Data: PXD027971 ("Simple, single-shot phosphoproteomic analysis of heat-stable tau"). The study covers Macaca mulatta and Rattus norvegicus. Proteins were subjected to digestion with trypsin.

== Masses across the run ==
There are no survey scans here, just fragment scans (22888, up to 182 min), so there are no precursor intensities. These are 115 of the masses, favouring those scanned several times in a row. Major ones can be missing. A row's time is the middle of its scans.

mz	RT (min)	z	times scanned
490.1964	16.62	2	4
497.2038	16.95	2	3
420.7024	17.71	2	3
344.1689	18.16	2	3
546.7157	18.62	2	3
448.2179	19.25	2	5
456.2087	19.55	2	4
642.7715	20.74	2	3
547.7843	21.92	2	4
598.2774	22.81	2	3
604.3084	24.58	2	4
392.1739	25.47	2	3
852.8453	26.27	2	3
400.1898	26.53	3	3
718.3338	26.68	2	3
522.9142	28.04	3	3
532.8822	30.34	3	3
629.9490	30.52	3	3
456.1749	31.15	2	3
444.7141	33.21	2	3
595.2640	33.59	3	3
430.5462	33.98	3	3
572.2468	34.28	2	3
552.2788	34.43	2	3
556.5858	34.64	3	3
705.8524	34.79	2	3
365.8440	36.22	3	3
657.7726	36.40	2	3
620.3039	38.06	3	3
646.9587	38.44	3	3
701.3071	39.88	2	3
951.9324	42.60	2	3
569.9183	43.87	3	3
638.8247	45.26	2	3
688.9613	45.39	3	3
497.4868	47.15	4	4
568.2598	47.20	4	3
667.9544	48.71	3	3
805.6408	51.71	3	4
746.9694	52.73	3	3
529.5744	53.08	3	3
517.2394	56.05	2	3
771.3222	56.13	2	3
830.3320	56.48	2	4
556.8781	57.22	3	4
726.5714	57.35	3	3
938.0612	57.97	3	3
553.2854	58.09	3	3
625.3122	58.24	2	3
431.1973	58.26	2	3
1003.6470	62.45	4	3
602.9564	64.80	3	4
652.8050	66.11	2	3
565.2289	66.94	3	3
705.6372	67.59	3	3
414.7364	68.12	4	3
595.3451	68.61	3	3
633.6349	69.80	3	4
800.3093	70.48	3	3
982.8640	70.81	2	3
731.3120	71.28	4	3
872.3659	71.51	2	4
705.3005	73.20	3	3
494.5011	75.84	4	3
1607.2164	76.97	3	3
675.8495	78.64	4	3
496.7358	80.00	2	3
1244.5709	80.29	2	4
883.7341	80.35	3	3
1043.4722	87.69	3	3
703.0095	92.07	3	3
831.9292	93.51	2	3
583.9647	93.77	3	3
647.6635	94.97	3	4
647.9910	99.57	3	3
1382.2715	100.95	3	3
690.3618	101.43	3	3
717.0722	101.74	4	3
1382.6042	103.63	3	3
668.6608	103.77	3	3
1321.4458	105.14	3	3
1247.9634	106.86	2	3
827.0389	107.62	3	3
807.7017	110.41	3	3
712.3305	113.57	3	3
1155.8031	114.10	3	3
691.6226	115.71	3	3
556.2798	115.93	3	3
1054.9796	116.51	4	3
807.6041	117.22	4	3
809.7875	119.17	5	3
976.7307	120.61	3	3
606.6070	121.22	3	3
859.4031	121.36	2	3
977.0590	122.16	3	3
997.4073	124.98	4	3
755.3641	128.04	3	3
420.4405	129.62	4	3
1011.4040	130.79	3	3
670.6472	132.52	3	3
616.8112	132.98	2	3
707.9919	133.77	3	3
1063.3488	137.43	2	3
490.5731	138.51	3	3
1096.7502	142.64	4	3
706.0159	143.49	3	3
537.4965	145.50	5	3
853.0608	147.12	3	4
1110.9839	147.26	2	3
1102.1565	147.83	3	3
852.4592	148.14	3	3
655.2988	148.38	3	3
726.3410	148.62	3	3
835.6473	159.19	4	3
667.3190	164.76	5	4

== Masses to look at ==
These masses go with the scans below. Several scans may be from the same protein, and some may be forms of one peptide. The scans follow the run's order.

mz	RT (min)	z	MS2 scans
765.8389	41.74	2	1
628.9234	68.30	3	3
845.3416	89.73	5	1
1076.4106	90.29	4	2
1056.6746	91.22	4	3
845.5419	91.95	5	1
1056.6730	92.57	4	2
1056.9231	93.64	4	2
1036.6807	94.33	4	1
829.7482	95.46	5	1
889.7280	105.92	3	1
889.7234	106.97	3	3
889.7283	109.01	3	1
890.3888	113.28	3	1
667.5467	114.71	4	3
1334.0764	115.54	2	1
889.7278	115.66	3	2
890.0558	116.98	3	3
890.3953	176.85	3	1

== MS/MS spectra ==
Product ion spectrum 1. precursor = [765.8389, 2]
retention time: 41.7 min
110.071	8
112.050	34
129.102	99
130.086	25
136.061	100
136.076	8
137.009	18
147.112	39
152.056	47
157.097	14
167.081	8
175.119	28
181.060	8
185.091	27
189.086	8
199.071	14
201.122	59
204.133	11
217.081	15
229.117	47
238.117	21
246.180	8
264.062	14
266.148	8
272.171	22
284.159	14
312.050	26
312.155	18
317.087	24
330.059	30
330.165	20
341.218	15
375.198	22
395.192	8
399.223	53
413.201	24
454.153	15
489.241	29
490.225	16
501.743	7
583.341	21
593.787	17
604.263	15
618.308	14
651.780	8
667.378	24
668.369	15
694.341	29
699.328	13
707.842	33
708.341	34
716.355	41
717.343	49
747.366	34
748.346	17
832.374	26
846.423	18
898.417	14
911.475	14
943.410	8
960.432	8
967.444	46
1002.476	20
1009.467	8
Interpreted peaks: 129.10 y1-H2O | 130.09 y1-NH3 | 147.11 y1 | 201.12 a2 | 204.13 y2 | 229.12 b2 | 312.16 b3-H2O | 330.17 b3 | 375.20 y4 | 413.20 b4-H2O | 490.23 y5 | 501.74 y10-H3PO4^2 | 651.78 y12^2 | 747.37 y7 | 846.42 y8 | 1002.48 y10-H3PO4
Best candidate: DLTTSS[+79.9663]VEKDNGGK [0.60] or DLTTS[+79.9663]SVEKDNGGK [0.35]
The site of the modification is ambiguous.
Protein: Microtubule-associated protein 1B (Map1b, P15205, Rattus norvegicus)

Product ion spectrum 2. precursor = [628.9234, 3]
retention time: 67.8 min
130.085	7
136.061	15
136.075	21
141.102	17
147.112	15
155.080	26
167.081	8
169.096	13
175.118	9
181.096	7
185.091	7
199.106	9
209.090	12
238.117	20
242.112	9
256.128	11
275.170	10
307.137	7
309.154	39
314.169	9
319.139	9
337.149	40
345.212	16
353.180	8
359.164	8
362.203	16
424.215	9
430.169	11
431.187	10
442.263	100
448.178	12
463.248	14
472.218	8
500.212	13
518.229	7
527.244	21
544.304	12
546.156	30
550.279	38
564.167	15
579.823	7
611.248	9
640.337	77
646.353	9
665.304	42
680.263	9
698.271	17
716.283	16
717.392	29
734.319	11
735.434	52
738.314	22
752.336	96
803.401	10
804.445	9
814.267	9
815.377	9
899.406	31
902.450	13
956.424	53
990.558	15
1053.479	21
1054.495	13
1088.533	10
Interpreted peaks: 130.09 y1-NH3 | 136.08 immonium Y | 147.11 y1 | 242.11 int SPG | 275.17 y3 | 362.20 y4 | 463.25 y5 | 527.24 y11^2 | 550.28 y6 | 564.17 b5-H2O | 665.30 y7 | 752.34 y8 | 814.27 b7-H2O | 899.41 y9 | 956.42 y10 | 1053.48 y11
Best candidate: ESS[+79.9663]PTYSPGFSDSTSGAK [0.70] or ES[+79.9663]SPTYSPGFSDSTSGAK [0.20]
The site of the modification is ambiguous.
Protein: Microtubule-associated protein 1B (Map1b, P15205, Rattus norvegicus)

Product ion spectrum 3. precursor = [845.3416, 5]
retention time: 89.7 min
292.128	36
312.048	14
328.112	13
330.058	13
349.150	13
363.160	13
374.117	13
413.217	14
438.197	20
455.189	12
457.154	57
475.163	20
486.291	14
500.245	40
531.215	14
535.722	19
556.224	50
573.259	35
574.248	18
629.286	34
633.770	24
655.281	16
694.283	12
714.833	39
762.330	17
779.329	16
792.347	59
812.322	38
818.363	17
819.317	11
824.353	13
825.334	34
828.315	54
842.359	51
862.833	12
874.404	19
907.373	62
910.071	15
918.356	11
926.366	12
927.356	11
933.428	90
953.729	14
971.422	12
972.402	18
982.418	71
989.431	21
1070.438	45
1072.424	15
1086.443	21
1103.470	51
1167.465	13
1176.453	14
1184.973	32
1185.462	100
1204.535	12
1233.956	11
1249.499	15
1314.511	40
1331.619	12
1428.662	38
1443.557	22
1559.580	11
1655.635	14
Interpreted peaks: 292.13 int YQ | 349.15 int NYA | 374.12 int DEE | 413.22 y3 | 455.19 b5-NH3 | 500.25 y4 | 531.22 int PGDFN | 535.72 y8^2 | 573.26 b6 | 629.29 y5 | 633.77 b12^2 | 694.28 int PGDFNY | 792.35 y6 | 819.32 y13-H2O^2 | 824.35 b9-H2O | 825.33 b9-NH3 | 828.32 y13^2 | 842.36 b9 | 862.83 y14-H3PO4^2 | 907.37 y7 | 927.36 y15-H3PO4^2 | 971.42 b10-H2O | 972.40 b10-NH3 | 989.43 b10 | 1070.44 y8 | 1086.44 b11-NH3 | 1103.47 b11 | 1167.47 y9-H2O | 1185.46 y9 | 1233.96 y20^2 | 1249.50 b12-NH3 | 1314.51 y10 | 1443.56 y11 | 1655.64 y13
Best candidate: DNGGKTPGDFNYAYQKPESTTES[+79.9663]PDEEDYDYESHEK [0.95]
Protein: Microtubule-associated protein 1B (Map1b, P15205, Rattus norvegicus)

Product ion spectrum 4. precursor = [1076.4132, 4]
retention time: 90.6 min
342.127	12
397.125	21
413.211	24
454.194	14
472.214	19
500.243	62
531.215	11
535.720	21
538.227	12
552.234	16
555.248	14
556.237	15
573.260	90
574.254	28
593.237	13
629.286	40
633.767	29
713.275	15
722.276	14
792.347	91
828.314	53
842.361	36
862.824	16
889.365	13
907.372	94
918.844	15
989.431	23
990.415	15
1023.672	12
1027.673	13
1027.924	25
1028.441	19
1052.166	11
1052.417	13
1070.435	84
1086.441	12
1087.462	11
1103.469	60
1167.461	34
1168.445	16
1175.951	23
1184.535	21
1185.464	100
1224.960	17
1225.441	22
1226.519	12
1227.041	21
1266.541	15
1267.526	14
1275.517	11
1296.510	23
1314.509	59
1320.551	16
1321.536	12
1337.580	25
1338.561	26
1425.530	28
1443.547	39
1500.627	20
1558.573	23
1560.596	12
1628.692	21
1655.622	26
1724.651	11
Compared with scan 3, this peptide measures about 79.95 Da heavier. Recurring here: that scan's y7, y8, y8^2, y9, y10, y11, y13 and y13^2.
Interpreted peaks: 342.13 int PDE | 413.21 y3 | 454.19 y7^2 | 472.21 b5 | 500.24 y4 | 531.22 int PGDFN | 535.72 y8^2 | 552.23 b11^2 | 555.25 b6-H2O | 556.24 b6-NH3 | 573.26 b6 | 593.24 y9^2 | 629.29 y5 | 633.77 b12^2 | 713.28 y11-H2O^2 | 722.28 y11^2 | 792.35 y6 | 828.31 y13^2 | 842.36 b9 | 862.82 y14-H3PO4^2 | 889.37 y7-H2O | 907.37 y7 | 989.43 b10 | 1052.42 y8-H2O | 1070.44 y8 | 1086.44 b11-NH3 | 1103.47 b11 | 1167.46 y9-H2O | 1168.45 y9-NH3 | 1185.46 y9 | 1225.44 b31^3 | 1266.54 b12 | 1275.52 b23-H3PO4^2 | 1296.51 y10-H2O | 1314.51 y10 | 1320.55 b13-NH3 | 1337.58 b13 | 1425.53 y11-H2O | 1443.55 y11 | 1500.63 b14 | 1558.57 y12 | 1628.69 b15 | 1655.62 y13 | 1724.65 y14-H3PO4
Best candidate: DNGGKTPGDFNYAYQKPES[+79.9663]TTES[+79.9663]PDEEDYDYESHEK [0.55] or DNGGKTPGDFNYAYQKPEST[+79.9663]TES[+79.9663]PDEEDYDYESHEK [0.25] or DNGGKTPGDFNYAYQKPESTT[+79.9663]ES[+79.9663]PDEEDYDYESHEK [0.15]
The site of the modification is ambiguous.
Protein: Microtubule-associated protein 1B (Map1b, P15205, Rattus norvegicus)

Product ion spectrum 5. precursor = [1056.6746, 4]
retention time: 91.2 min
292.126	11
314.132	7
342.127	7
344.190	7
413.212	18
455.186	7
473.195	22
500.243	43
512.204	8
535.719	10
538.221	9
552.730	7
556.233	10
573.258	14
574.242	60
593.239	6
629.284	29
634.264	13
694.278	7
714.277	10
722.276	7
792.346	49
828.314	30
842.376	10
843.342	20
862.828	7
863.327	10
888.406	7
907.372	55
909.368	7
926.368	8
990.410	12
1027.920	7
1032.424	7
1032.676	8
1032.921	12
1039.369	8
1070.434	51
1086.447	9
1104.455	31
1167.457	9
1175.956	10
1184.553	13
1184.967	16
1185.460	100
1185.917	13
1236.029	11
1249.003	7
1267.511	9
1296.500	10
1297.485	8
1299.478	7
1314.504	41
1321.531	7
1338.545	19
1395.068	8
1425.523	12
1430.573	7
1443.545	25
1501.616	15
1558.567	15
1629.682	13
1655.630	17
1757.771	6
Relative to scan 3, the neutral mass is about 1.00 Da heavier. The peaks in common include scan 3's y7, y8, y8^2, y9, y10, y11, y13 and y13^2. Shifted by that mass, divided by the ion's charge: scan 3's b6 to 574.24, b9 to 843.34, b10 to 990.41, b11 to 1104.46, b12^2 to 634.26.
Interpreted peaks: 292.13 int YQ | 314.13 int ESP | 342.13 int PDE | 344.19 int GGKT | 413.21 y3 | 455.19 b5-H2O | 473.20 b5 | 500.24 y4 | 535.72 y8^2 | 552.73 b11^2 | 556.23 b6-H2O | 574.24 b6 | 593.24 y9^2 | 629.28 y5 | 634.26 b12^2 | 694.28 int PGDFNY | 722.28 y11^2 | 792.35 y6 | 828.31 y13^2 | 843.34 b9 | 862.83 y14-H2O^2 | 863.33 y14-H2O^2 isotope | 907.37 y7 | 990.41 b10 | 1070.43 y8 | 1086.45 b11-H2O | 1104.46 b11 | 1167.46 y9-H2O | 1185.46 y9 | 1236.03 b23-H3PO4^2 | 1249.00 y21-H3PO4^2 | 1267.51 b12 | 1296.50 y10-H2O | 1297.49 y10-NH3 | 1314.50 y10 | 1321.53 b13-NH3 | 1338.55 b13 | 1425.52 y11-H2O | 1443.55 y11 | 1501.62 b14 | 1558.57 y12 | 1629.68 b15 | 1655.63 y13 | 1757.77 b16
Best candidate: DN[+0.9840]GGKTPGDFNYAYQKPES[+79.9663]TTESPDEEDYDYESHEK [0.90]
Protein: Microtubule-associated protein 1B (Map1b, P15205, Rattus norvegicus)

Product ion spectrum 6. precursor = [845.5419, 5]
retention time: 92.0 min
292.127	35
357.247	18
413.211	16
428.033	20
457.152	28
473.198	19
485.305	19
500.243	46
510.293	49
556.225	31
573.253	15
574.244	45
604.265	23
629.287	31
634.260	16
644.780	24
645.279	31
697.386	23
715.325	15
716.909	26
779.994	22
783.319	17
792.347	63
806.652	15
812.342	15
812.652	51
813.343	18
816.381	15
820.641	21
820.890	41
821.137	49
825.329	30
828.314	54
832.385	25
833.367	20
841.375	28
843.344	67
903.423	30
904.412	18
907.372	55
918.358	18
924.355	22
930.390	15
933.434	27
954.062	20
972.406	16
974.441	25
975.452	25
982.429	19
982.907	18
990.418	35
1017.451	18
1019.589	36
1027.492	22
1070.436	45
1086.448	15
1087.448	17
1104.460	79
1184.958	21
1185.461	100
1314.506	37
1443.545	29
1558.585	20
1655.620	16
The same neutral mass as scan 5, in a different charge state. Shared peaks include scan 5's y7, y8, y9, y10, y11, y12, y13 and y13^2.
Interpreted peaks: 292.13 int YQ | 413.21 y3 | 473.20 b5 | 500.24 y4 | 556.23 b6-H2O | 574.24 b6 | 629.29 y5 | 634.26 b12^2 | 792.35 y6 | 825.33 b9-H2O | 828.31 y13^2 | 843.34 b9 | 907.37 y7 | 972.41 b10-H2O | 990.42 b10 | 1070.44 y8 | 1086.45 b11-H2O | 1087.45 b11-H2O isotope | 1104.46 b11 | 1184.96 y20-H3PO4^2 | 1185.46 y9 | 1314.51 y10 | 1443.55 y11 | 1558.59 y12 | 1655.62 y13
Best candidate: DN[+0.9840]GGKTPGDFNYAYQKPES[+79.9663]TTESPDEEDYDYESHEK [0.90]
Protein: Microtubule-associated protein 1B (Map1b, P15205, Rattus norvegicus)

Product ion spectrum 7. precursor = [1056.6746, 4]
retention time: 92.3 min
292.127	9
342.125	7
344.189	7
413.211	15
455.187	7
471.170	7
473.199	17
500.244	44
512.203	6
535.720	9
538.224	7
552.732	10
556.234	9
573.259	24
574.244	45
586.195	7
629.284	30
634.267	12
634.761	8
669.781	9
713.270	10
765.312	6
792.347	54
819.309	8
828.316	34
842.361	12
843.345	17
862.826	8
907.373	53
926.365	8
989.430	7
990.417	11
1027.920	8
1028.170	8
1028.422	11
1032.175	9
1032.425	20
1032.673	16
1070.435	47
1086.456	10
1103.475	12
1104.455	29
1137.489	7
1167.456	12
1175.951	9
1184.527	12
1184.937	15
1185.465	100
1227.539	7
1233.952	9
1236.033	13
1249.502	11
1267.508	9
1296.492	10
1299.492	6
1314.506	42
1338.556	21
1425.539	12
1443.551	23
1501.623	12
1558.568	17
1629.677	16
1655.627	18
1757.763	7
Same precursor as scan 5. Recurring here: that scan's y8, y8^2, y9, y10, y11, y12, y13 and y13^2.
Interpreted peaks: 292.13 int YQ | 344.19 int GGKT | 413.21 y3 | 455.19 b5-H2O | 471.17 int PDEE | 473.20 b5 | 500.24 y4 | 535.72 y8^2 | 552.73 b11^2 | 556.23 b6-H2O | 574.24 b6 | 586.20 int PDEED | 629.28 y5 | 634.27 b12^2 | 669.78 b13^2 | 713.27 y11-H2O^2 | 792.35 y6 | 819.31 y13-H2O^2 | 828.32 y13^2 | 843.35 b9 | 862.83 y14-H2O^2 | 907.37 y7 | 990.42 b10 | 1032.18 precursor-H3PO4^4 | 1032.43 precursor-H3PO4^4 isotope | 1032.67 precursor-H3PO4^4 2nd isotope | 1070.44 y8 | 1086.46 b11-H2O | 1104.46 b11 | 1167.46 y9-H2O | 1185.47 y9 | 1233.95 y20^2 | 1236.03 b23-H3PO4^2 | 1249.50 b12-H2O | 1267.51 b12 | 1296.49 y10-H2O | 1314.51 y10 | 1338.56 b13 | 1425.54 y11-H2O | 1443.55 y11 | 1501.62 b14 | 1558.57 y12 | 1629.68 b15 | 1655.63 y13 | 1757.76 b16
Best candidate: DN[+0.9840]GGKTPGDFNYAYQKPES[+79.9663]TTESPDEEDYDYESHEK [0.90]
Protein: Microtubule-associated protein 1B (Map1b, P15205, Rattus norvegicus)

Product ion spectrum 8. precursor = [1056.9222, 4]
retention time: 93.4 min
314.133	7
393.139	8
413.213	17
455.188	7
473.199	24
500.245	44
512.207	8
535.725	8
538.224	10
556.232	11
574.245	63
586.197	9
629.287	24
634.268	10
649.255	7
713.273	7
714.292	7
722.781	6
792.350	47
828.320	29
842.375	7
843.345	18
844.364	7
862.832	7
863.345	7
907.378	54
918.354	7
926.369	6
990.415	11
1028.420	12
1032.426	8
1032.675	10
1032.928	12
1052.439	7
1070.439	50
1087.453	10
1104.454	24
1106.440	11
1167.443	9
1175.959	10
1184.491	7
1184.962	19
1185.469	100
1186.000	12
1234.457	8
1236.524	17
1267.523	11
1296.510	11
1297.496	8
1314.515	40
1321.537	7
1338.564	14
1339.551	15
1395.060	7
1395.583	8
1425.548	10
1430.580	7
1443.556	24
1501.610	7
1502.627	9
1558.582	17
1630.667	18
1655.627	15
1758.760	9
Interpreted peaks: 314.13 int PES | 413.21 y3 | 455.19 b5-H2O | 473.20 b5 | 500.25 y4 | 535.73 y8^2 | 556.23 b6-H2O | 574.25 b6 | 586.20 int PDEED | 629.29 y5 | 634.27 b12^2 | 713.27 y11-H2O^2 | 792.35 y6 | 828.32 y13^2 | 843.35 b9 | 862.83 y14-H2O^2 | 907.38 y7 | 990.42 b10 | 1032.43 b18^2 | 1032.93 b18^2 isotope | 1052.44 y8-H2O | 1070.44 y8 | 1104.45 b11 | 1106.44 b29^3 | 1184.96 y20-H2O^2 | 1185.47 y9 | 1267.52 b12 | 1296.51 y10-H2O | 1297.50 y10-NH3 | 1314.52 y10 | 1321.54 b13-NH3 | 1338.56 b13 | 1425.55 y11-H2O | 1443.56 y11 | 1558.58 y12 | 1655.63 y13
Best candidate: DN[+0.9840]GGKTPGDFNYAY[+79.9663]QKPESTTESPDEEDYDYESHEK as its M+1 isotope [0.90]
Protein: Microtubule-associated protein 1B (Map1b, P15205, Rattus norvegicus)

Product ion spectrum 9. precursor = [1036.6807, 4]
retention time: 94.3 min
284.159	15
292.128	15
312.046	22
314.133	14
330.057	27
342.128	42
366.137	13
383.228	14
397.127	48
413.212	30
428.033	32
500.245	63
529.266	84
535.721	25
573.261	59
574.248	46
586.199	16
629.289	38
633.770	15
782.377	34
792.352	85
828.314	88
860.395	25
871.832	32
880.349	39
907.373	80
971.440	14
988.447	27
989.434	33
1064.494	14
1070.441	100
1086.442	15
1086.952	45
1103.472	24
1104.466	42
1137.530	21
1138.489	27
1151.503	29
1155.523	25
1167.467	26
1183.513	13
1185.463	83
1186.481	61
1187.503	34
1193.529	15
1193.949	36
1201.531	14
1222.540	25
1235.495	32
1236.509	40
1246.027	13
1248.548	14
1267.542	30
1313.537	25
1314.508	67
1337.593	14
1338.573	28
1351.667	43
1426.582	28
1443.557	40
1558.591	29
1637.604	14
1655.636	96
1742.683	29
Interpreted peaks: 314.13 int PES | 342.13 int PDE | 413.21 y3 | 500.25 y4 | 535.72 y8^2 | 573.26 b6 | 586.20 int PDEED | 629.29 y5 | 633.77 b12^2 | 792.35 y6 | 828.31 y13^2 | 871.83 y14^2 | 907.37 y7 | 971.44 b10-H2O | 989.43 b10 | 1070.44 y8 | 1086.44 b11-NH3 | 1103.47 b11 | 1167.47 y9-H2O | 1185.46 y9 | 1193.95 y20^2 | 1201.53 b22^2 | 1236.51 b23-NH3^2 | 1248.55 b12-H2O | 1267.54 y32^3 | 1313.54 y22-H2O^2 | 1314.51 y10 | 1337.59 b13 | 1443.56 y11 | 1558.59 y12 | 1637.60 y13-H2O | 1655.64 y13 | 1742.68 y14
Best candidate: DNGGKTPGDFNYAYQ[+0.9840]KPESTTESPDEEDYDYESHEK [0.40] or DNGGKTPGDFNYAYQKPESTTESPDEEDYDYESHEK as its M+1 isotope [0.30] or DNGGKTPGDFN[+0.9840]YAYQKPESTTESPDEEDYDYESHEK [0.20]
Protein: Microtubule-associated protein 1B (Map1b, P15205, Rattus norvegicus)

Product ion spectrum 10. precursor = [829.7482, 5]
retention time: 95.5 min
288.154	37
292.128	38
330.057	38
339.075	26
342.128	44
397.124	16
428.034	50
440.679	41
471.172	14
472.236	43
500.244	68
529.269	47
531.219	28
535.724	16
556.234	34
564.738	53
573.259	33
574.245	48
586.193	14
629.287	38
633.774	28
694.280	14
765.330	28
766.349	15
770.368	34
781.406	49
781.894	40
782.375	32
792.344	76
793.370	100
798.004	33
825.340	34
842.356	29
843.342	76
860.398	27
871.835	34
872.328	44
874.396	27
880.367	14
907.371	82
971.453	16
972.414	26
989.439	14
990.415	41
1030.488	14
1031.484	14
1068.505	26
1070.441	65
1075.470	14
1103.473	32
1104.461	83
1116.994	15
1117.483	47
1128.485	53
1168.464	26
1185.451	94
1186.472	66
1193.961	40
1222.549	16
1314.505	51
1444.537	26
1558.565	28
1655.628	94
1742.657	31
Interpreted peaks: 292.13 int YQ | 342.13 int PDE | 471.17 int PDEE | 500.24 y4 | 531.22 int PGDFN | 535.72 y8^2 | 556.23 b6-H2O | 574.25 b6 | 586.19 int PDEED | 629.29 y5 | 694.28 int PGDFNY | 792.34 y6 | 825.34 b9-H2O | 843.34 b9 | 871.84 y14^2 | 907.37 y7 | 972.41 b10-H2O | 990.42 b10 | 1070.44 y8 | 1104.46 b11 | 1128.49 b21-NH3^2 | 1185.45 y9 | 1193.96 y20^2 | 1314.51 y10 | 1558.57 y12 | 1655.63 y13 | 1742.66 y14
Best candidate: DN[+0.9840]GGKTPGDFNYAYQKPESTTESPDEEDYDYESHEK as its M+1 isotope [0.85] or DNGGKTPGDFNYAYQKPESTTESPDEEDYDYESHEK as its M+2 isotope [0.05]
Either deamidation, or the instrument picked a heavier isotope.
Protein: Microtubule-associated protein 1B (Map1b, P15205, Rattus norvegicus)

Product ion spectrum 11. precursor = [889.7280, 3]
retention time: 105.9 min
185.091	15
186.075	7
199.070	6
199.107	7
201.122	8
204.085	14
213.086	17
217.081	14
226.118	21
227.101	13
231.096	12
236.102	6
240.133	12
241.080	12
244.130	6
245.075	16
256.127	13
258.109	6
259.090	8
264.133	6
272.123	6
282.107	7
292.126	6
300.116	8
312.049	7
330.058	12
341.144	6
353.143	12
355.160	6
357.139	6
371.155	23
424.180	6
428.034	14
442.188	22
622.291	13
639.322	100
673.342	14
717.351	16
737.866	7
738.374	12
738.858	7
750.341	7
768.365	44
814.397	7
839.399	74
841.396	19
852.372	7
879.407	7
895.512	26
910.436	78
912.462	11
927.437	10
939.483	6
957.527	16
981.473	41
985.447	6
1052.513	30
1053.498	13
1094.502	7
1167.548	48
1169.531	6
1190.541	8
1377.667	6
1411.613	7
Interpreted peaks: 199.07 b2-H2O | 199.11 int EP-CO | 217.08 b2 | 226.12 int TAA-H2O | 227.10 int EP | 244.13 int TAA | 258.11 int DAA | 264.13 int YQ-CO | 272.12 int AAE | 292.13 int YQ | 300.12 b3-H2O | 371.16 b4-H2O | 442.19 b5-H2O | 622.29 y5-NH3 | 639.32 y5 | 737.87 y14^2 | 768.37 y6 | 839.40 y7 | 852.37 b8 | 910.44 y8 | 981.47 y9 | 1052.51 y10 | 1377.67 y13
Best candidate: ESTAAYQTSSS[+79.9663]PPIDAAAAEPYGFR [0.55] or ESTAAYQTSS[+79.9663]SPPIDAAAAEPYGFR [0.20] or ESTAAYQTS[+79.9663]SSPPIDAAAAEPYGFR [0.15]
The site of the modification is ambiguous.
Protein: Microtubule-associated protein 1B (Map1b, P15205, Rattus norvegicus)

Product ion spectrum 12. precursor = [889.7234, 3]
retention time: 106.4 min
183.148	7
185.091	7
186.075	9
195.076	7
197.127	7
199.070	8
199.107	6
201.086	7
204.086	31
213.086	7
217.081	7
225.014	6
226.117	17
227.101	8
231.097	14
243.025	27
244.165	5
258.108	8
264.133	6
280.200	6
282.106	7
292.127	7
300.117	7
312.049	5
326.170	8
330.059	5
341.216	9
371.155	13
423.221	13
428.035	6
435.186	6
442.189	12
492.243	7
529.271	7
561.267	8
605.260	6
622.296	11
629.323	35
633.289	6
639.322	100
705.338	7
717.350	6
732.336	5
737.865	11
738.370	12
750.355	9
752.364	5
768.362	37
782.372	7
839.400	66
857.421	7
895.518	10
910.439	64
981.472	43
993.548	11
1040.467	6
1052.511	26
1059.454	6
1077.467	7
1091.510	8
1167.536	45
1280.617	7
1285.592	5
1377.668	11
Interpreted peaks: 199.07 b2-H2O | 199.11 int EP-CO | 201.09 int AE | 217.08 b2 | 227.10 int EP | 258.11 int DAA | 264.13 int YQ-CO | 292.13 int YQ | 300.12 b3-H2O | 326.17 int PID | 371.16 b4-H2O | 423.22 int PPID | 442.19 b5-H2O | 622.30 y5-NH3 | 639.32 y5 | 737.87 y14^2 | 738.37 y14^2 isotope | 750.36 y6-H2O | 768.36 y6 | 839.40 y7 | 910.44 y8 | 981.47 y9 | 1052.51 y10 | 1167.54 y11 | 1280.62 y12 | 1377.67 y13
Best candidate: ESTAAYQTSSS[+79.9663]PPIDAAAAEPYGFR [0.45] or ESTAAYQTSS[+79.9663]SPPIDAAAAEPYGFR [0.15] or ESTAAYQTS[+79.9663]SSPPIDAAAAEPYGFR [0.15] or ESTAAYQT[+79.9663]SSSPPIDAAAAEPYGFR [0.05]
The site of the modification is ambiguous.
Protein: Microtubule-associated protein 1B (Map1b, P15205, Rattus norvegicus)

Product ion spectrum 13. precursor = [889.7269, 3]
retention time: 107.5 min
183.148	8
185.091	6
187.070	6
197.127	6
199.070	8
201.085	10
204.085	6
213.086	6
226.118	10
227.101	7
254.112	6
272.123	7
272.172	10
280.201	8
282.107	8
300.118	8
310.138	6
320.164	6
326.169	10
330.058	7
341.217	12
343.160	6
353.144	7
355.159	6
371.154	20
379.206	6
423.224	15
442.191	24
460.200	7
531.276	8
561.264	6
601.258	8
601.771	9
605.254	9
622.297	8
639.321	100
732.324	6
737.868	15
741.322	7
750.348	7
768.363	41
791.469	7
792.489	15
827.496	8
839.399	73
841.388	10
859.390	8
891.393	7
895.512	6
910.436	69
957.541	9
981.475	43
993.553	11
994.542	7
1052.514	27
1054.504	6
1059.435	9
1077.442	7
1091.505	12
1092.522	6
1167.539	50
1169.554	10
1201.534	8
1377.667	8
Interpreted peaks: 187.07 int DA | 199.07 b2-H2O | 201.09 int AE | 227.10 int EP | 254.11 int AAE-H2O | 272.12 int AAE | 300.12 b3-H2O | 320.16 y5^2 | 326.17 int PID | 343.16 int AAAE | 371.15 b4-H2O | 379.21 y3 | 423.22 int PPID | 442.19 b5-H2O | 460.20 b5 | 605.25 b6-H2O | 622.30 y5-NH3 | 639.32 y5 | 737.87 y14^2 | 750.35 y6-H2O | 768.36 y6 | 839.40 y7 | 910.44 y8 | 981.48 y9 | 1052.51 y10 | 1167.54 y11 | 1377.67 y13
Best candidate: ESTAAYQTSSS[+79.9663]PPIDAAAAEPYGFR [0.45] or ESTAAYQTS[+79.9663]SSPPIDAAAAEPYGFR [0.15] or ESTAAYQTSS[+79.9663]SPPIDAAAAEPYGFR [0.15] or ESTAAYQT[+79.9663]SSSPPIDAAAAEPYGFR [0.10]
The site of the modification is ambiguous.
Protein: Microtubule-associated protein 1B (Map1b, P15205, Rattus norvegicus)

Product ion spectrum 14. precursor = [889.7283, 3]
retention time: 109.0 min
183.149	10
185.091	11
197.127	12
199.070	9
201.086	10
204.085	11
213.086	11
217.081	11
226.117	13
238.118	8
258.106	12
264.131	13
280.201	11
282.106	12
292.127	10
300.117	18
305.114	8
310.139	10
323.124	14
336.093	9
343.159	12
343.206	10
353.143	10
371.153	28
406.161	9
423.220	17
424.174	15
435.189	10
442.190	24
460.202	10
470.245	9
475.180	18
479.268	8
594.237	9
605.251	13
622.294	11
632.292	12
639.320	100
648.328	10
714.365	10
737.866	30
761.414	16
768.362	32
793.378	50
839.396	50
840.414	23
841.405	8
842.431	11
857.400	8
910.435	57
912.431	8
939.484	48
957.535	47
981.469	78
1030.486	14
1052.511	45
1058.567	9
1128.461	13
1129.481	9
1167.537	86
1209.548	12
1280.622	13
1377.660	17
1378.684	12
Interpreted peaks: 199.07 b2-H2O | 201.09 int AE | 217.08 b2 | 258.11 int DAA | 264.13 int YQ-CO | 292.13 int YQ | 300.12 b3-H2O | 343.16 int AAAE | 371.15 b4-H2O | 423.22 int PPID | 442.19 b5-H2O | 460.20 b5 | 605.25 b6-H2O | 622.29 y5-NH3 | 632.29 y12-NH3^2 | 639.32 y5 | 737.87 y14^2 | 768.36 y6 | 839.40 y7 | 910.44 y8 | 981.47 y9 | 1052.51 y10 | 1167.54 y11 | 1280.62 y12 | 1377.66 y13
Best candidate: ESTAAYQTSSS[+79.9663]PPIDAAAAEPYGFR [0.50] or ESTAAYQTSS[+79.9663]SPPIDAAAAEPYGFR [0.20] or ESTAAYQTS[+79.9663]SSPPIDAAAAEPYGFR [0.20] or ESTAAYQT[+79.9663]SSSPPIDAAAAEPYGFR [0.10]
The site of the modification is ambiguous.
Protein: Microtubule-associated protein 1B (Map1b, P15205, Rattus norvegicus)

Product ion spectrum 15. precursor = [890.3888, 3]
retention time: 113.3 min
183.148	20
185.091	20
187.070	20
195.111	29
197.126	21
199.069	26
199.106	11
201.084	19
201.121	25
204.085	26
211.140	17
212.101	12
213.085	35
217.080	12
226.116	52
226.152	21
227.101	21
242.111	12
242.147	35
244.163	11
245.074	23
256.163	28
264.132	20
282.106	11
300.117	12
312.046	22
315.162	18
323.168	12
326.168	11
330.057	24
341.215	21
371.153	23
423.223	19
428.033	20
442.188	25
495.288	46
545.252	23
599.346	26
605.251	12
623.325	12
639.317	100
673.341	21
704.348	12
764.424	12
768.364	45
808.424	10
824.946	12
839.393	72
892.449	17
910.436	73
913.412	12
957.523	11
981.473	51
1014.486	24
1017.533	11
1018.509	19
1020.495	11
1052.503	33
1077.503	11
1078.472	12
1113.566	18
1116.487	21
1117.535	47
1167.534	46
Interpreted peaks: 199.07 b2-H2O | 217.08 b2 | 300.12 b3-H2O | 326.17 int PID | 371.15 b4-H2O | 423.22 int PPID | 442.19 b5-H2O | 605.25 b6-H2O | 639.32 y5 | 768.36 y6 | 839.39 y7 | 910.44 y8 | 981.47 y9 | 1052.50 y10 | 1167.53 y11
Best candidate: ESTAAYQTSSS[+79.9663]PPIDAAAAEPYGFR as its M+2 isotope [0.55] or ESTAAYQTSS[+79.9663]SPPIDAAAAEPYGFR as its M+2 isotope [0.15] or ESTAAYQTS[+79.9663]SSPPIDAAAAEPYGFR as its M+2 isotope [0.10] or ESTAAYQT[+79.9663]SSSPPIDAAAAEPYGFR as its M+2 isotope [0.05]
The site of the modification is ambiguous.
Protein: Microtubule-associated protein 1B (Map1b, P15205, Rattus norvegicus)

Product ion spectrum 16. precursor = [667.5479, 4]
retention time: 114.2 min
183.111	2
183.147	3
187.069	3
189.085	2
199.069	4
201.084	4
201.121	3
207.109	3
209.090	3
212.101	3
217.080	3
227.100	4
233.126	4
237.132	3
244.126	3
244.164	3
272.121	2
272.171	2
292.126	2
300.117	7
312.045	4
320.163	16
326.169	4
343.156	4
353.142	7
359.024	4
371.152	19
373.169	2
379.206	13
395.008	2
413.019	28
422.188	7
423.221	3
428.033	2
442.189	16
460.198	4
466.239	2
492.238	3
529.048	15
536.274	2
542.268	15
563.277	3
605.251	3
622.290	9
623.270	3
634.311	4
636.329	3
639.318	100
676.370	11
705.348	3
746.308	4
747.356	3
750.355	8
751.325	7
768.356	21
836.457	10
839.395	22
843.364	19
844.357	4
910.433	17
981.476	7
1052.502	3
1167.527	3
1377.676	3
Interpreted peaks: 187.07 int DA | 189.09 a2 | 199.07 b2-H2O | 201.08 int AE | 209.09 int EP-H2O | 217.08 b2 | 227.10 int EP | 244.13 int TAA | 272.12 int AAE | 292.13 int YQ | 300.12 b3-H2O | 320.16 y5^2 | 326.17 int PID | 343.16 int AAAE | 371.15 b4-H2O | 379.21 y3 | 423.22 int PPID | 442.19 b5-H2O | 460.20 b5 | 542.27 y4 | 605.25 b6-H2O | 622.29 y5-NH3 | 623.27 b6 | 639.32 y5 | 750.36 y6-H2O | 751.33 b7 | 768.36 y6 | 839.40 y7 | 910.43 y8 | 981.48 y9 | 1052.50 y10 | 1167.53 y11 | 1377.68 y13
Best candidate: ESTAAYQTSSS[+79.9663]PPIDAAAAEPYGFR [0.65] or ESTAAYQTSS[+79.9663]SPPIDAAAAEPYGFR [0.15] or ESTAAYQTS[+79.9663]SSPPIDAAAAEPYGFR [0.10]
The site of the modification is ambiguous.
Protein: Microtubule-associated protein 1B (Map1b, P15205, Rattus norvegicus)

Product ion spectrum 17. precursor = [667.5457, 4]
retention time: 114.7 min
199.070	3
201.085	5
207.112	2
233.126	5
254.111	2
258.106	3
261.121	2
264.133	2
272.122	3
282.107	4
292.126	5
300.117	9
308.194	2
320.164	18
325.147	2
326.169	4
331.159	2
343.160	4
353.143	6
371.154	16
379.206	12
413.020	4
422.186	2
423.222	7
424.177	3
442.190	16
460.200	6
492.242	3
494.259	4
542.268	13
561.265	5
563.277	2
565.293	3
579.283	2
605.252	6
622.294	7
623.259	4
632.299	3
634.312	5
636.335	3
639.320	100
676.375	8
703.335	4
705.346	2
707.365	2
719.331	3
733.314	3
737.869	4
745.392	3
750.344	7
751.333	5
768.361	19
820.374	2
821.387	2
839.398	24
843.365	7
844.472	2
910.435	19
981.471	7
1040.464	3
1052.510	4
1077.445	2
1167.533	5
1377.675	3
Interpreted peaks: 199.07 b2-H2O | 201.09 int AE | 233.13 int PY-CO | 254.11 int AAE-H2O | 258.11 int DAA | 261.12 int PY | 264.13 int YQ-CO | 272.12 int AAE | 292.13 int YQ | 300.12 b3-H2O | 308.19 int PPI | 320.16 y5^2 | 326.17 int PID | 331.16 int STAA | 343.16 int AAAE | 371.15 b4-H2O | 379.21 y3 | 423.22 int PPID | 442.19 b5-H2O | 460.20 b5 | 494.26 int PPIDA | 542.27 y4 | 565.29 int PPIDAA | 605.25 b6-H2O | 622.29 y5-NH3 | 623.26 b6 | 632.30 y12-NH3^2 | 639.32 y5 | 733.31 b7-H2O | 737.87 y14^2 | 750.34 y6-H2O | 768.36 y6 | 821.39 y7-H2O | 839.40 y7 | 910.44 y8 | 981.47 y9 | 1052.51 y10 | 1167.53 y11 | 1377.68 y13
Best candidate: ESTAAYQTSSS[+79.9663]PPIDAAAAEPYGFR [0.65] or ESTAAYQTSS[+79.9663]SPPIDAAAAEPYGFR [0.15] or ESTAAYQTS[+79.9663]SSPPIDAAAAEPYGFR [0.15]
The site of the modification is ambiguous.
Protein: Microtubule-associated protein 1B (Map1b, P15205, Rattus norvegicus)

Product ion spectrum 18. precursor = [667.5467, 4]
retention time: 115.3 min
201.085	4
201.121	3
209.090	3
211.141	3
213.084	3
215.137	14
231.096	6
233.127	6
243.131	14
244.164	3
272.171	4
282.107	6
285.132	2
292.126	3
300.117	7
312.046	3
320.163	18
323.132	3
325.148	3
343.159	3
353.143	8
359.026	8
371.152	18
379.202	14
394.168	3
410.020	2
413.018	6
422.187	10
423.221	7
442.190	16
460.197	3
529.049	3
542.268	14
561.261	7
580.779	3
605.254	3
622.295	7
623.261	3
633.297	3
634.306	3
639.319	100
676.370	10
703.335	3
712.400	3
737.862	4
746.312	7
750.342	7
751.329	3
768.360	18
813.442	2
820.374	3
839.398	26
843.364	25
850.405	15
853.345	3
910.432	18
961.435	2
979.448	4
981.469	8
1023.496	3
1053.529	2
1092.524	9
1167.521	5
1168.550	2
Interpreted peaks: 201.09 int AE | 211.14 int PI | 292.13 int YQ | 300.12 b3-H2O | 320.16 y5^2 | 343.16 int AAAE | 371.15 b4-H2O | 379.20 y3 | 423.22 int PPID | 442.19 b5-H2O | 460.20 b5 | 542.27 y4 | 605.25 b6-H2O | 622.30 y5-NH3 | 623.26 b6 | 639.32 y5 | 737.86 y14^2 | 750.34 y6-H2O | 768.36 y6 | 839.40 y7 | 910.43 y8 | 981.47 y9 | 1167.52 y11
Best candidate: ESTAAYQTSSS[+79.9663]PPIDAAAAEPYGFR [0.65] or ESTAAYQTSS[+79.9663]SPPIDAAAAEPYGFR [0.15] or ESTAAYQTS[+79.9663]SSPPIDAAAAEPYGFR [0.10] or ESTAAYQT[+79.9663]SSSPPIDAAAAEPYGFR [0.05]
The site of the modification is ambiguous.
Protein: Microtubule-associated protein 1B (Map1b, P15205, Rattus norvegicus)

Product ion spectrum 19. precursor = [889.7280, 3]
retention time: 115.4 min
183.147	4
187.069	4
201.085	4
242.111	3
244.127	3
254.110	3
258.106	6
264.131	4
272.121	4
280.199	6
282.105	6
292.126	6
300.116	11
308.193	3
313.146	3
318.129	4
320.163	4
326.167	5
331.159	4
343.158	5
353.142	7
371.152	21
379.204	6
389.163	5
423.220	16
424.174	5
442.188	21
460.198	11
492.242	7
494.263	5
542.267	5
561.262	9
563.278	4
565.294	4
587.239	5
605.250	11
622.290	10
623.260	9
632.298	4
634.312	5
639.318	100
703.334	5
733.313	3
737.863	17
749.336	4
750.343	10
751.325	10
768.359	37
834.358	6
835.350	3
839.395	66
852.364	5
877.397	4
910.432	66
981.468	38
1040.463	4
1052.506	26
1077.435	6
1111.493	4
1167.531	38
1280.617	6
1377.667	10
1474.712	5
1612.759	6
Interpreted peaks: 187.07 int DA | 201.09 int AE | 244.13 int TAA | 254.11 int AAE-H2O | 258.11 int DAA | 264.13 int YQ-CO | 272.12 int AAE | 292.13 int YQ | 300.12 b3-H2O | 308.19 int PPI | 318.13 b3 | 320.16 y5^2 | 326.17 int PID | 331.16 int STAA | 343.16 int AAAE | 371.15 b4-H2O | 379.20 y3 | 389.16 b4 | 423.22 int PPID | 442.19 b5-H2O | 460.20 b5 | 542.27 y4 | 565.29 int PPIDAA | 605.25 b6-H2O | 622.29 y5-NH3 | 623.26 b6 | 632.30 y12-NH3^2 | 639.32 y5 | 733.31 b7-H2O | 737.86 y14^2 | 750.34 y6-H2O | 751.33 b7 | 768.36 y6 | 834.36 b8-H2O | 839.40 y7 | 852.36 b8 | 910.43 y8 | 981.47 y9 | 1052.51 y10 | 1167.53 y11 | 1280.62 y12 | 1377.67 y13 | 1474.71 y14
Best candidate: ESTAAYQTSSS[+79.9663]PPIDAAAAEPYGFR [0.60] or ESTAAYQTSS[+79.9663]SPPIDAAAAEPYGFR [0.20] or ESTAAYQTS[+79.9663]SSPPIDAAAAEPYGFR [0.15]
The site of the modification is ambiguous.
Protein: Microtubule-associated protein 1B (Map1b, P15205, Rattus norvegicus)

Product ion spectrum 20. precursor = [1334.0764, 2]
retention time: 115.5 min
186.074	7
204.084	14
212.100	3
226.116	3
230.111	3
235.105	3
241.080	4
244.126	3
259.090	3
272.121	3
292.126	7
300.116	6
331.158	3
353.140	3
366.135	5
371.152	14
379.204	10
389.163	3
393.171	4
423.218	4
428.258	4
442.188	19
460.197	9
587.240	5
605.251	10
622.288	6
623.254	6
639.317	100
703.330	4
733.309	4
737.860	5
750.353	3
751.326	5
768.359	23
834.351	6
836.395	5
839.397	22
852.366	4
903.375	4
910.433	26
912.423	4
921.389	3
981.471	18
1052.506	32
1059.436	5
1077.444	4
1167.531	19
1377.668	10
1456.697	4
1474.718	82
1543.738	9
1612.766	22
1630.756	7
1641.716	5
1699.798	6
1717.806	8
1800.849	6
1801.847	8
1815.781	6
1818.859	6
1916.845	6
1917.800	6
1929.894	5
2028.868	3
Interpreted peaks: 212.10 int QT-H2O | 226.12 int TAA-H2O | 230.11 int QT | 235.11 int AY | 244.13 int TAA | 272.12 int AAE | 292.13 int YQ | 300.12 b3-H2O | 331.16 int STAA | 371.15 b4-H2O | 379.20 y3 | 389.16 b4 | 393.17 int YQT | 423.22 int PPID | 442.19 b5-H2O | 460.20 b5 | 605.25 b6-H2O | 622.29 y5-NH3 | 639.32 y5 | 733.31 b7-H2O | 737.86 y14^2 | 750.35 y6-H2O | 751.33 b7 | 768.36 y6 | 834.35 b8-H2O | 839.40 y7 | 852.37 b8 | 910.43 y8 | 921.39 b9-H2O | 981.47 y9 | 1052.51 y10 | 1167.53 y11 | 1377.67 y13 | 1456.70 y14-H2O | 1474.72 y14 | 1543.74 y15-H3PO4 | 1641.72 y15 | 1717.81 y17-H3PO4 | 1815.78 y17 | 1818.86 y18-H3PO4
Best candidate: ESTAAYQTSSS[+79.9663]PPIDAAAAEPYGFR [0.90]
Protein: Microtubule-associated protein 1B (Map1b, P15205, Rattus norvegicus)

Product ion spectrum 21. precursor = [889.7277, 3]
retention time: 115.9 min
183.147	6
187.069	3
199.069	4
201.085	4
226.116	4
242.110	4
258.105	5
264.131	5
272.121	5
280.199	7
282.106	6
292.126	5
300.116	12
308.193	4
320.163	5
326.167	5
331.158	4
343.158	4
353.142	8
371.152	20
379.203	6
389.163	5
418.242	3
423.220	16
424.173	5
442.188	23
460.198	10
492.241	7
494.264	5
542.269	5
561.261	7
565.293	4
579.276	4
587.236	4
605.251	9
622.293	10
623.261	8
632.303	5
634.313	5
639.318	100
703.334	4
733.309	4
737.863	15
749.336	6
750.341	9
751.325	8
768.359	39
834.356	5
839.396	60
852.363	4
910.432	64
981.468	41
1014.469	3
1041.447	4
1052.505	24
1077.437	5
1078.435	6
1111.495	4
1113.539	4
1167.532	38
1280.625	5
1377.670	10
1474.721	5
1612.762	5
The same neutral mass as scan 20, in a different charge state and at about the same time. The peaks in common include that scan's y7, y8, y9, y10, y11, y13, y14 and y14^2.
Interpreted peaks: 187.07 int DA | 199.07 b2-H2O | 201.09 int AE | 258.11 int DAA | 264.13 int YQ-CO | 272.12 int AAE | 292.13 int YQ | 300.12 b3-H2O | 308.19 int PPI | 320.16 y5^2 | 326.17 int PID | 331.16 int STAA | 343.16 int AAAE | 371.15 b4-H2O | 379.20 y3 | 389.16 b4 | 423.22 int PPID | 442.19 b5-H2O | 460.20 b5 | 542.27 y4 | 565.29 int PPIDAA | 605.25 b6-H2O | 622.29 y5-NH3 | 623.26 b6 | 632.30 y12-NH3^2 | 639.32 y5 | 733.31 b7-H2O | 737.86 y14^2 | 751.33 b7 | 768.36 y6 | 834.36 b8-H2O | 839.40 y7 | 852.36 b8 | 910.43 y8 | 981.47 y9 | 1052.51 y10 | 1167.53 y11 | 1280.63 y12 | 1377.67 y13 | 1474.72 y14
Best candidate: ESTAAYQTSSS[+79.9663]PPIDAAAAEPYGFR [0.55] or ESTAAYQTSS[+79.9663]SPPIDAAAAEPYGFR [0.25] or ESTAAYQTS[+79.9663]SSPPIDAAAAEPYGFR [0.15]
The site of the modification is ambiguous.
Protein: Microtubule-associated protein 1B (Map1b, P15205, Rattus norvegicus)

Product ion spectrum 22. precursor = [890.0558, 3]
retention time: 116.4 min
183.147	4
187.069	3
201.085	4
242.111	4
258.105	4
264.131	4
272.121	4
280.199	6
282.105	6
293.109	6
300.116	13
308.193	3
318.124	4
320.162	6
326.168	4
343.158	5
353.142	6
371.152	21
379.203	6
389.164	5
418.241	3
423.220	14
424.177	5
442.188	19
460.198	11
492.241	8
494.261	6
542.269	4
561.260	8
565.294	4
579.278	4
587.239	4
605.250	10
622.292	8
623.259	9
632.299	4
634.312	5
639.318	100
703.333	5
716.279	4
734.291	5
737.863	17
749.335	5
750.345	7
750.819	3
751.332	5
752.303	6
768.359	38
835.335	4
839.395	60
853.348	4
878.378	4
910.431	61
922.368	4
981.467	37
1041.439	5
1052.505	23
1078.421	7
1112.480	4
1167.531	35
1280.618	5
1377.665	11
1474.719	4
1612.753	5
Against scan 20, this peptide measures about 1.01 Da heavier. The peaks in common include that scan's y7, y8, y9, y10, y11, y13, y14 and y14^2.
Interpreted peaks: 187.07 int DA | 201.09 int AE | 258.11 int DAA | 272.12 int SSP | 293.11 int YQ[+0.9840] | 300.12 b3-H2O | 308.19 int PPI | 318.12 b3 | 320.16 y5^2 | 326.17 int PID | 343.16 int AAAE | 371.15 b4-H2O | 379.20 y3 | 389.16 b4 | 423.22 int PPID | 442.19 b5-H2O | 460.20 b5 | 542.27 y4 | 565.29 int PPIDAA | 605.25 b6-H2O | 622.29 y5-NH3 | 623.26 b6 | 632.30 y12-NH3^2 | 639.32 y5 | 734.29 b7-H2O | 737.86 y14^2 | 750.35 y6-H2O | 751.33 y6-NH3 | 752.30 b7 | 768.36 y6 | 835.34 b8-H3PO4 | 839.40 y7 | 910.43 y8 | 922.37 b9-H3PO4 | 981.47 y9 | 1052.51 y10 | 1167.53 y11 | 1280.62 y12 | 1377.67 y13 | 1474.72 y14
Best candidate: ESTAAYQ[+0.9840]T[+79.9663]SSSPPIDAAAAEPYGFR [0.60] or ESTAAYQTSSS[+79.9663]PPIDAAAAEPYGFR as its M+1 isotope [0.20] or ESTAAYQTSS[+79.9663]SPPIDAAAAEPYGFR as its M+1 isotope [0.05]
Protein: Microtubule-associated protein 1B (Map1b, P15205, Rattus norvegicus)

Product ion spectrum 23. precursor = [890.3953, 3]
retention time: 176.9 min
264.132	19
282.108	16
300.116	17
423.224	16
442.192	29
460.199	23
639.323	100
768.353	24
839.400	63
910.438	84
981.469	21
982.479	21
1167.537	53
Interpreted peaks: 300.12 b3-H2O | 423.22 int PPID | 442.19 b5-H2O | 460.20 b5 | 639.32 y5 | 839.40 y7 | 910.44 y8 | 981.47 y9 | 982.48 y9 isotope | 1167.54 y11
Best candidate: ESTAAYQTSSS[+79.9663]PPIDAAAAEPYGFR as its M+2 isotope [0.50] or ESTAAYQTSS[+79.9663]SPPIDAAAAEPYGFR as its M+2 isotope [0.15] or ESTAAYQTS[+79.9663]SSPPIDAAAAEPYGFR as its M+2 isotope [0.10] or ESTAAY[+79.9663]QTSSSPPIDAAAAEPYGFR as its M+2 isotope [0.05]
The site of the modification is ambiguous.
Protein: Microtubule-associated protein 1B (Map1b, P15205, Rattus norvegicus)

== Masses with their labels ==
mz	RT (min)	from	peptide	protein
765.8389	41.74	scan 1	DLTTSS[+79.9663]VEKDNGGK (site uncertain)	Map1b
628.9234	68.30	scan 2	ESS[+79.9663]PTYSPGFSDSTSGAK (site uncertain)	Map1b
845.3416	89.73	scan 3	DNGGKTPGDFNYAYQKPESTTES[+79.9663]PDEEDYDYESHEK	Map1b
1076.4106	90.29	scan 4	DNGGKTPGDFNYAYQKPES[+79.9663]TTES[+79.9663]PDEEDYDYESHEK (site uncertain)	Map1b
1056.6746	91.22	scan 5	DN[+0.9840]GGKTPGDFNYAYQKPES[+79.9663]TTESPDEEDYDYESHEK	Map1b
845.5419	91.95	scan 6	DN[+0.9840]GGKTPGDFNYAYQKPES[+79.9663]TTESPDEEDYDYESHEK	Map1b
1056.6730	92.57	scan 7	DN[+0.9840]GGKTPGDFNYAYQKPES[+79.9663]TTESPDEEDYDYESHEK	Map1b
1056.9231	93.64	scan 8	DN[+0.9840]GGKTPGDFNYAY[+79.9663]QKPESTTESPDEEDYDYESHEK as its M+1 isotope	Map1b
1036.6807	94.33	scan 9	DNGGKTPGDFNYAYQ[+0.9840]KPESTTESPDEEDYDYESHEK (modification uncertain)	Map1b
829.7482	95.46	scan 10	DN[+0.9840]GGKTPGDFNYAYQKPESTTESPDEEDYDYESHEK as its M+1 isotope	Map1b
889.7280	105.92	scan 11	ESTAAYQTSSS[+79.9663]PPIDAAAAEPYGFR (site uncertain)	Map1b
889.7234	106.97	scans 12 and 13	ESTAAYQTSSS[+79.9663]PPIDAAAAEPYGFR (site uncertain)	Map1b
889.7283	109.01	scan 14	ESTAAYQTSSS[+79.9663]PPIDAAAAEPYGFR (site uncertain)	Map1b
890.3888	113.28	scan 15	ESTAAYQTSSS[+79.9663]PPIDAAAAEPYGFR as its M+2 isotope (site uncertain)	Map1b
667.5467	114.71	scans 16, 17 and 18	ESTAAYQTSSS[+79.9663]PPIDAAAAEPYGFR (site uncertain)	Map1b
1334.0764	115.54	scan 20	ESTAAYQTSSS[+79.9663]PPIDAAAAEPYGFR	Map1b
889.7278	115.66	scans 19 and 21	ESTAAYQTSSS[+79.9663]PPIDAAAAEPYGFR (site uncertain)	Map1b
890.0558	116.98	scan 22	ESTAAYQ[+0.9840]T[+79.9663]SSSPPIDAAAAEPYGFR (modification uncertain)	Map1b
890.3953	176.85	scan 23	ESTAAYQTSSS[+79.9663]PPIDAAAAEPYGFR as its M+2 isotope (site uncertain)	Map1b

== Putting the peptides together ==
- Scans 1, 2, 3, 4, 5, 6, 7, 8, 9, 10, 11, 12, 13, 14, 15, 16, 17, 18, 19, 20, 21, 22 and 23: 4 peptides of Microtubule-associated protein 1B (Map1b, P15205, Rattus norvegicus). These scans cover residues 1784-1826 and 1843-1887 of its 2461 residues.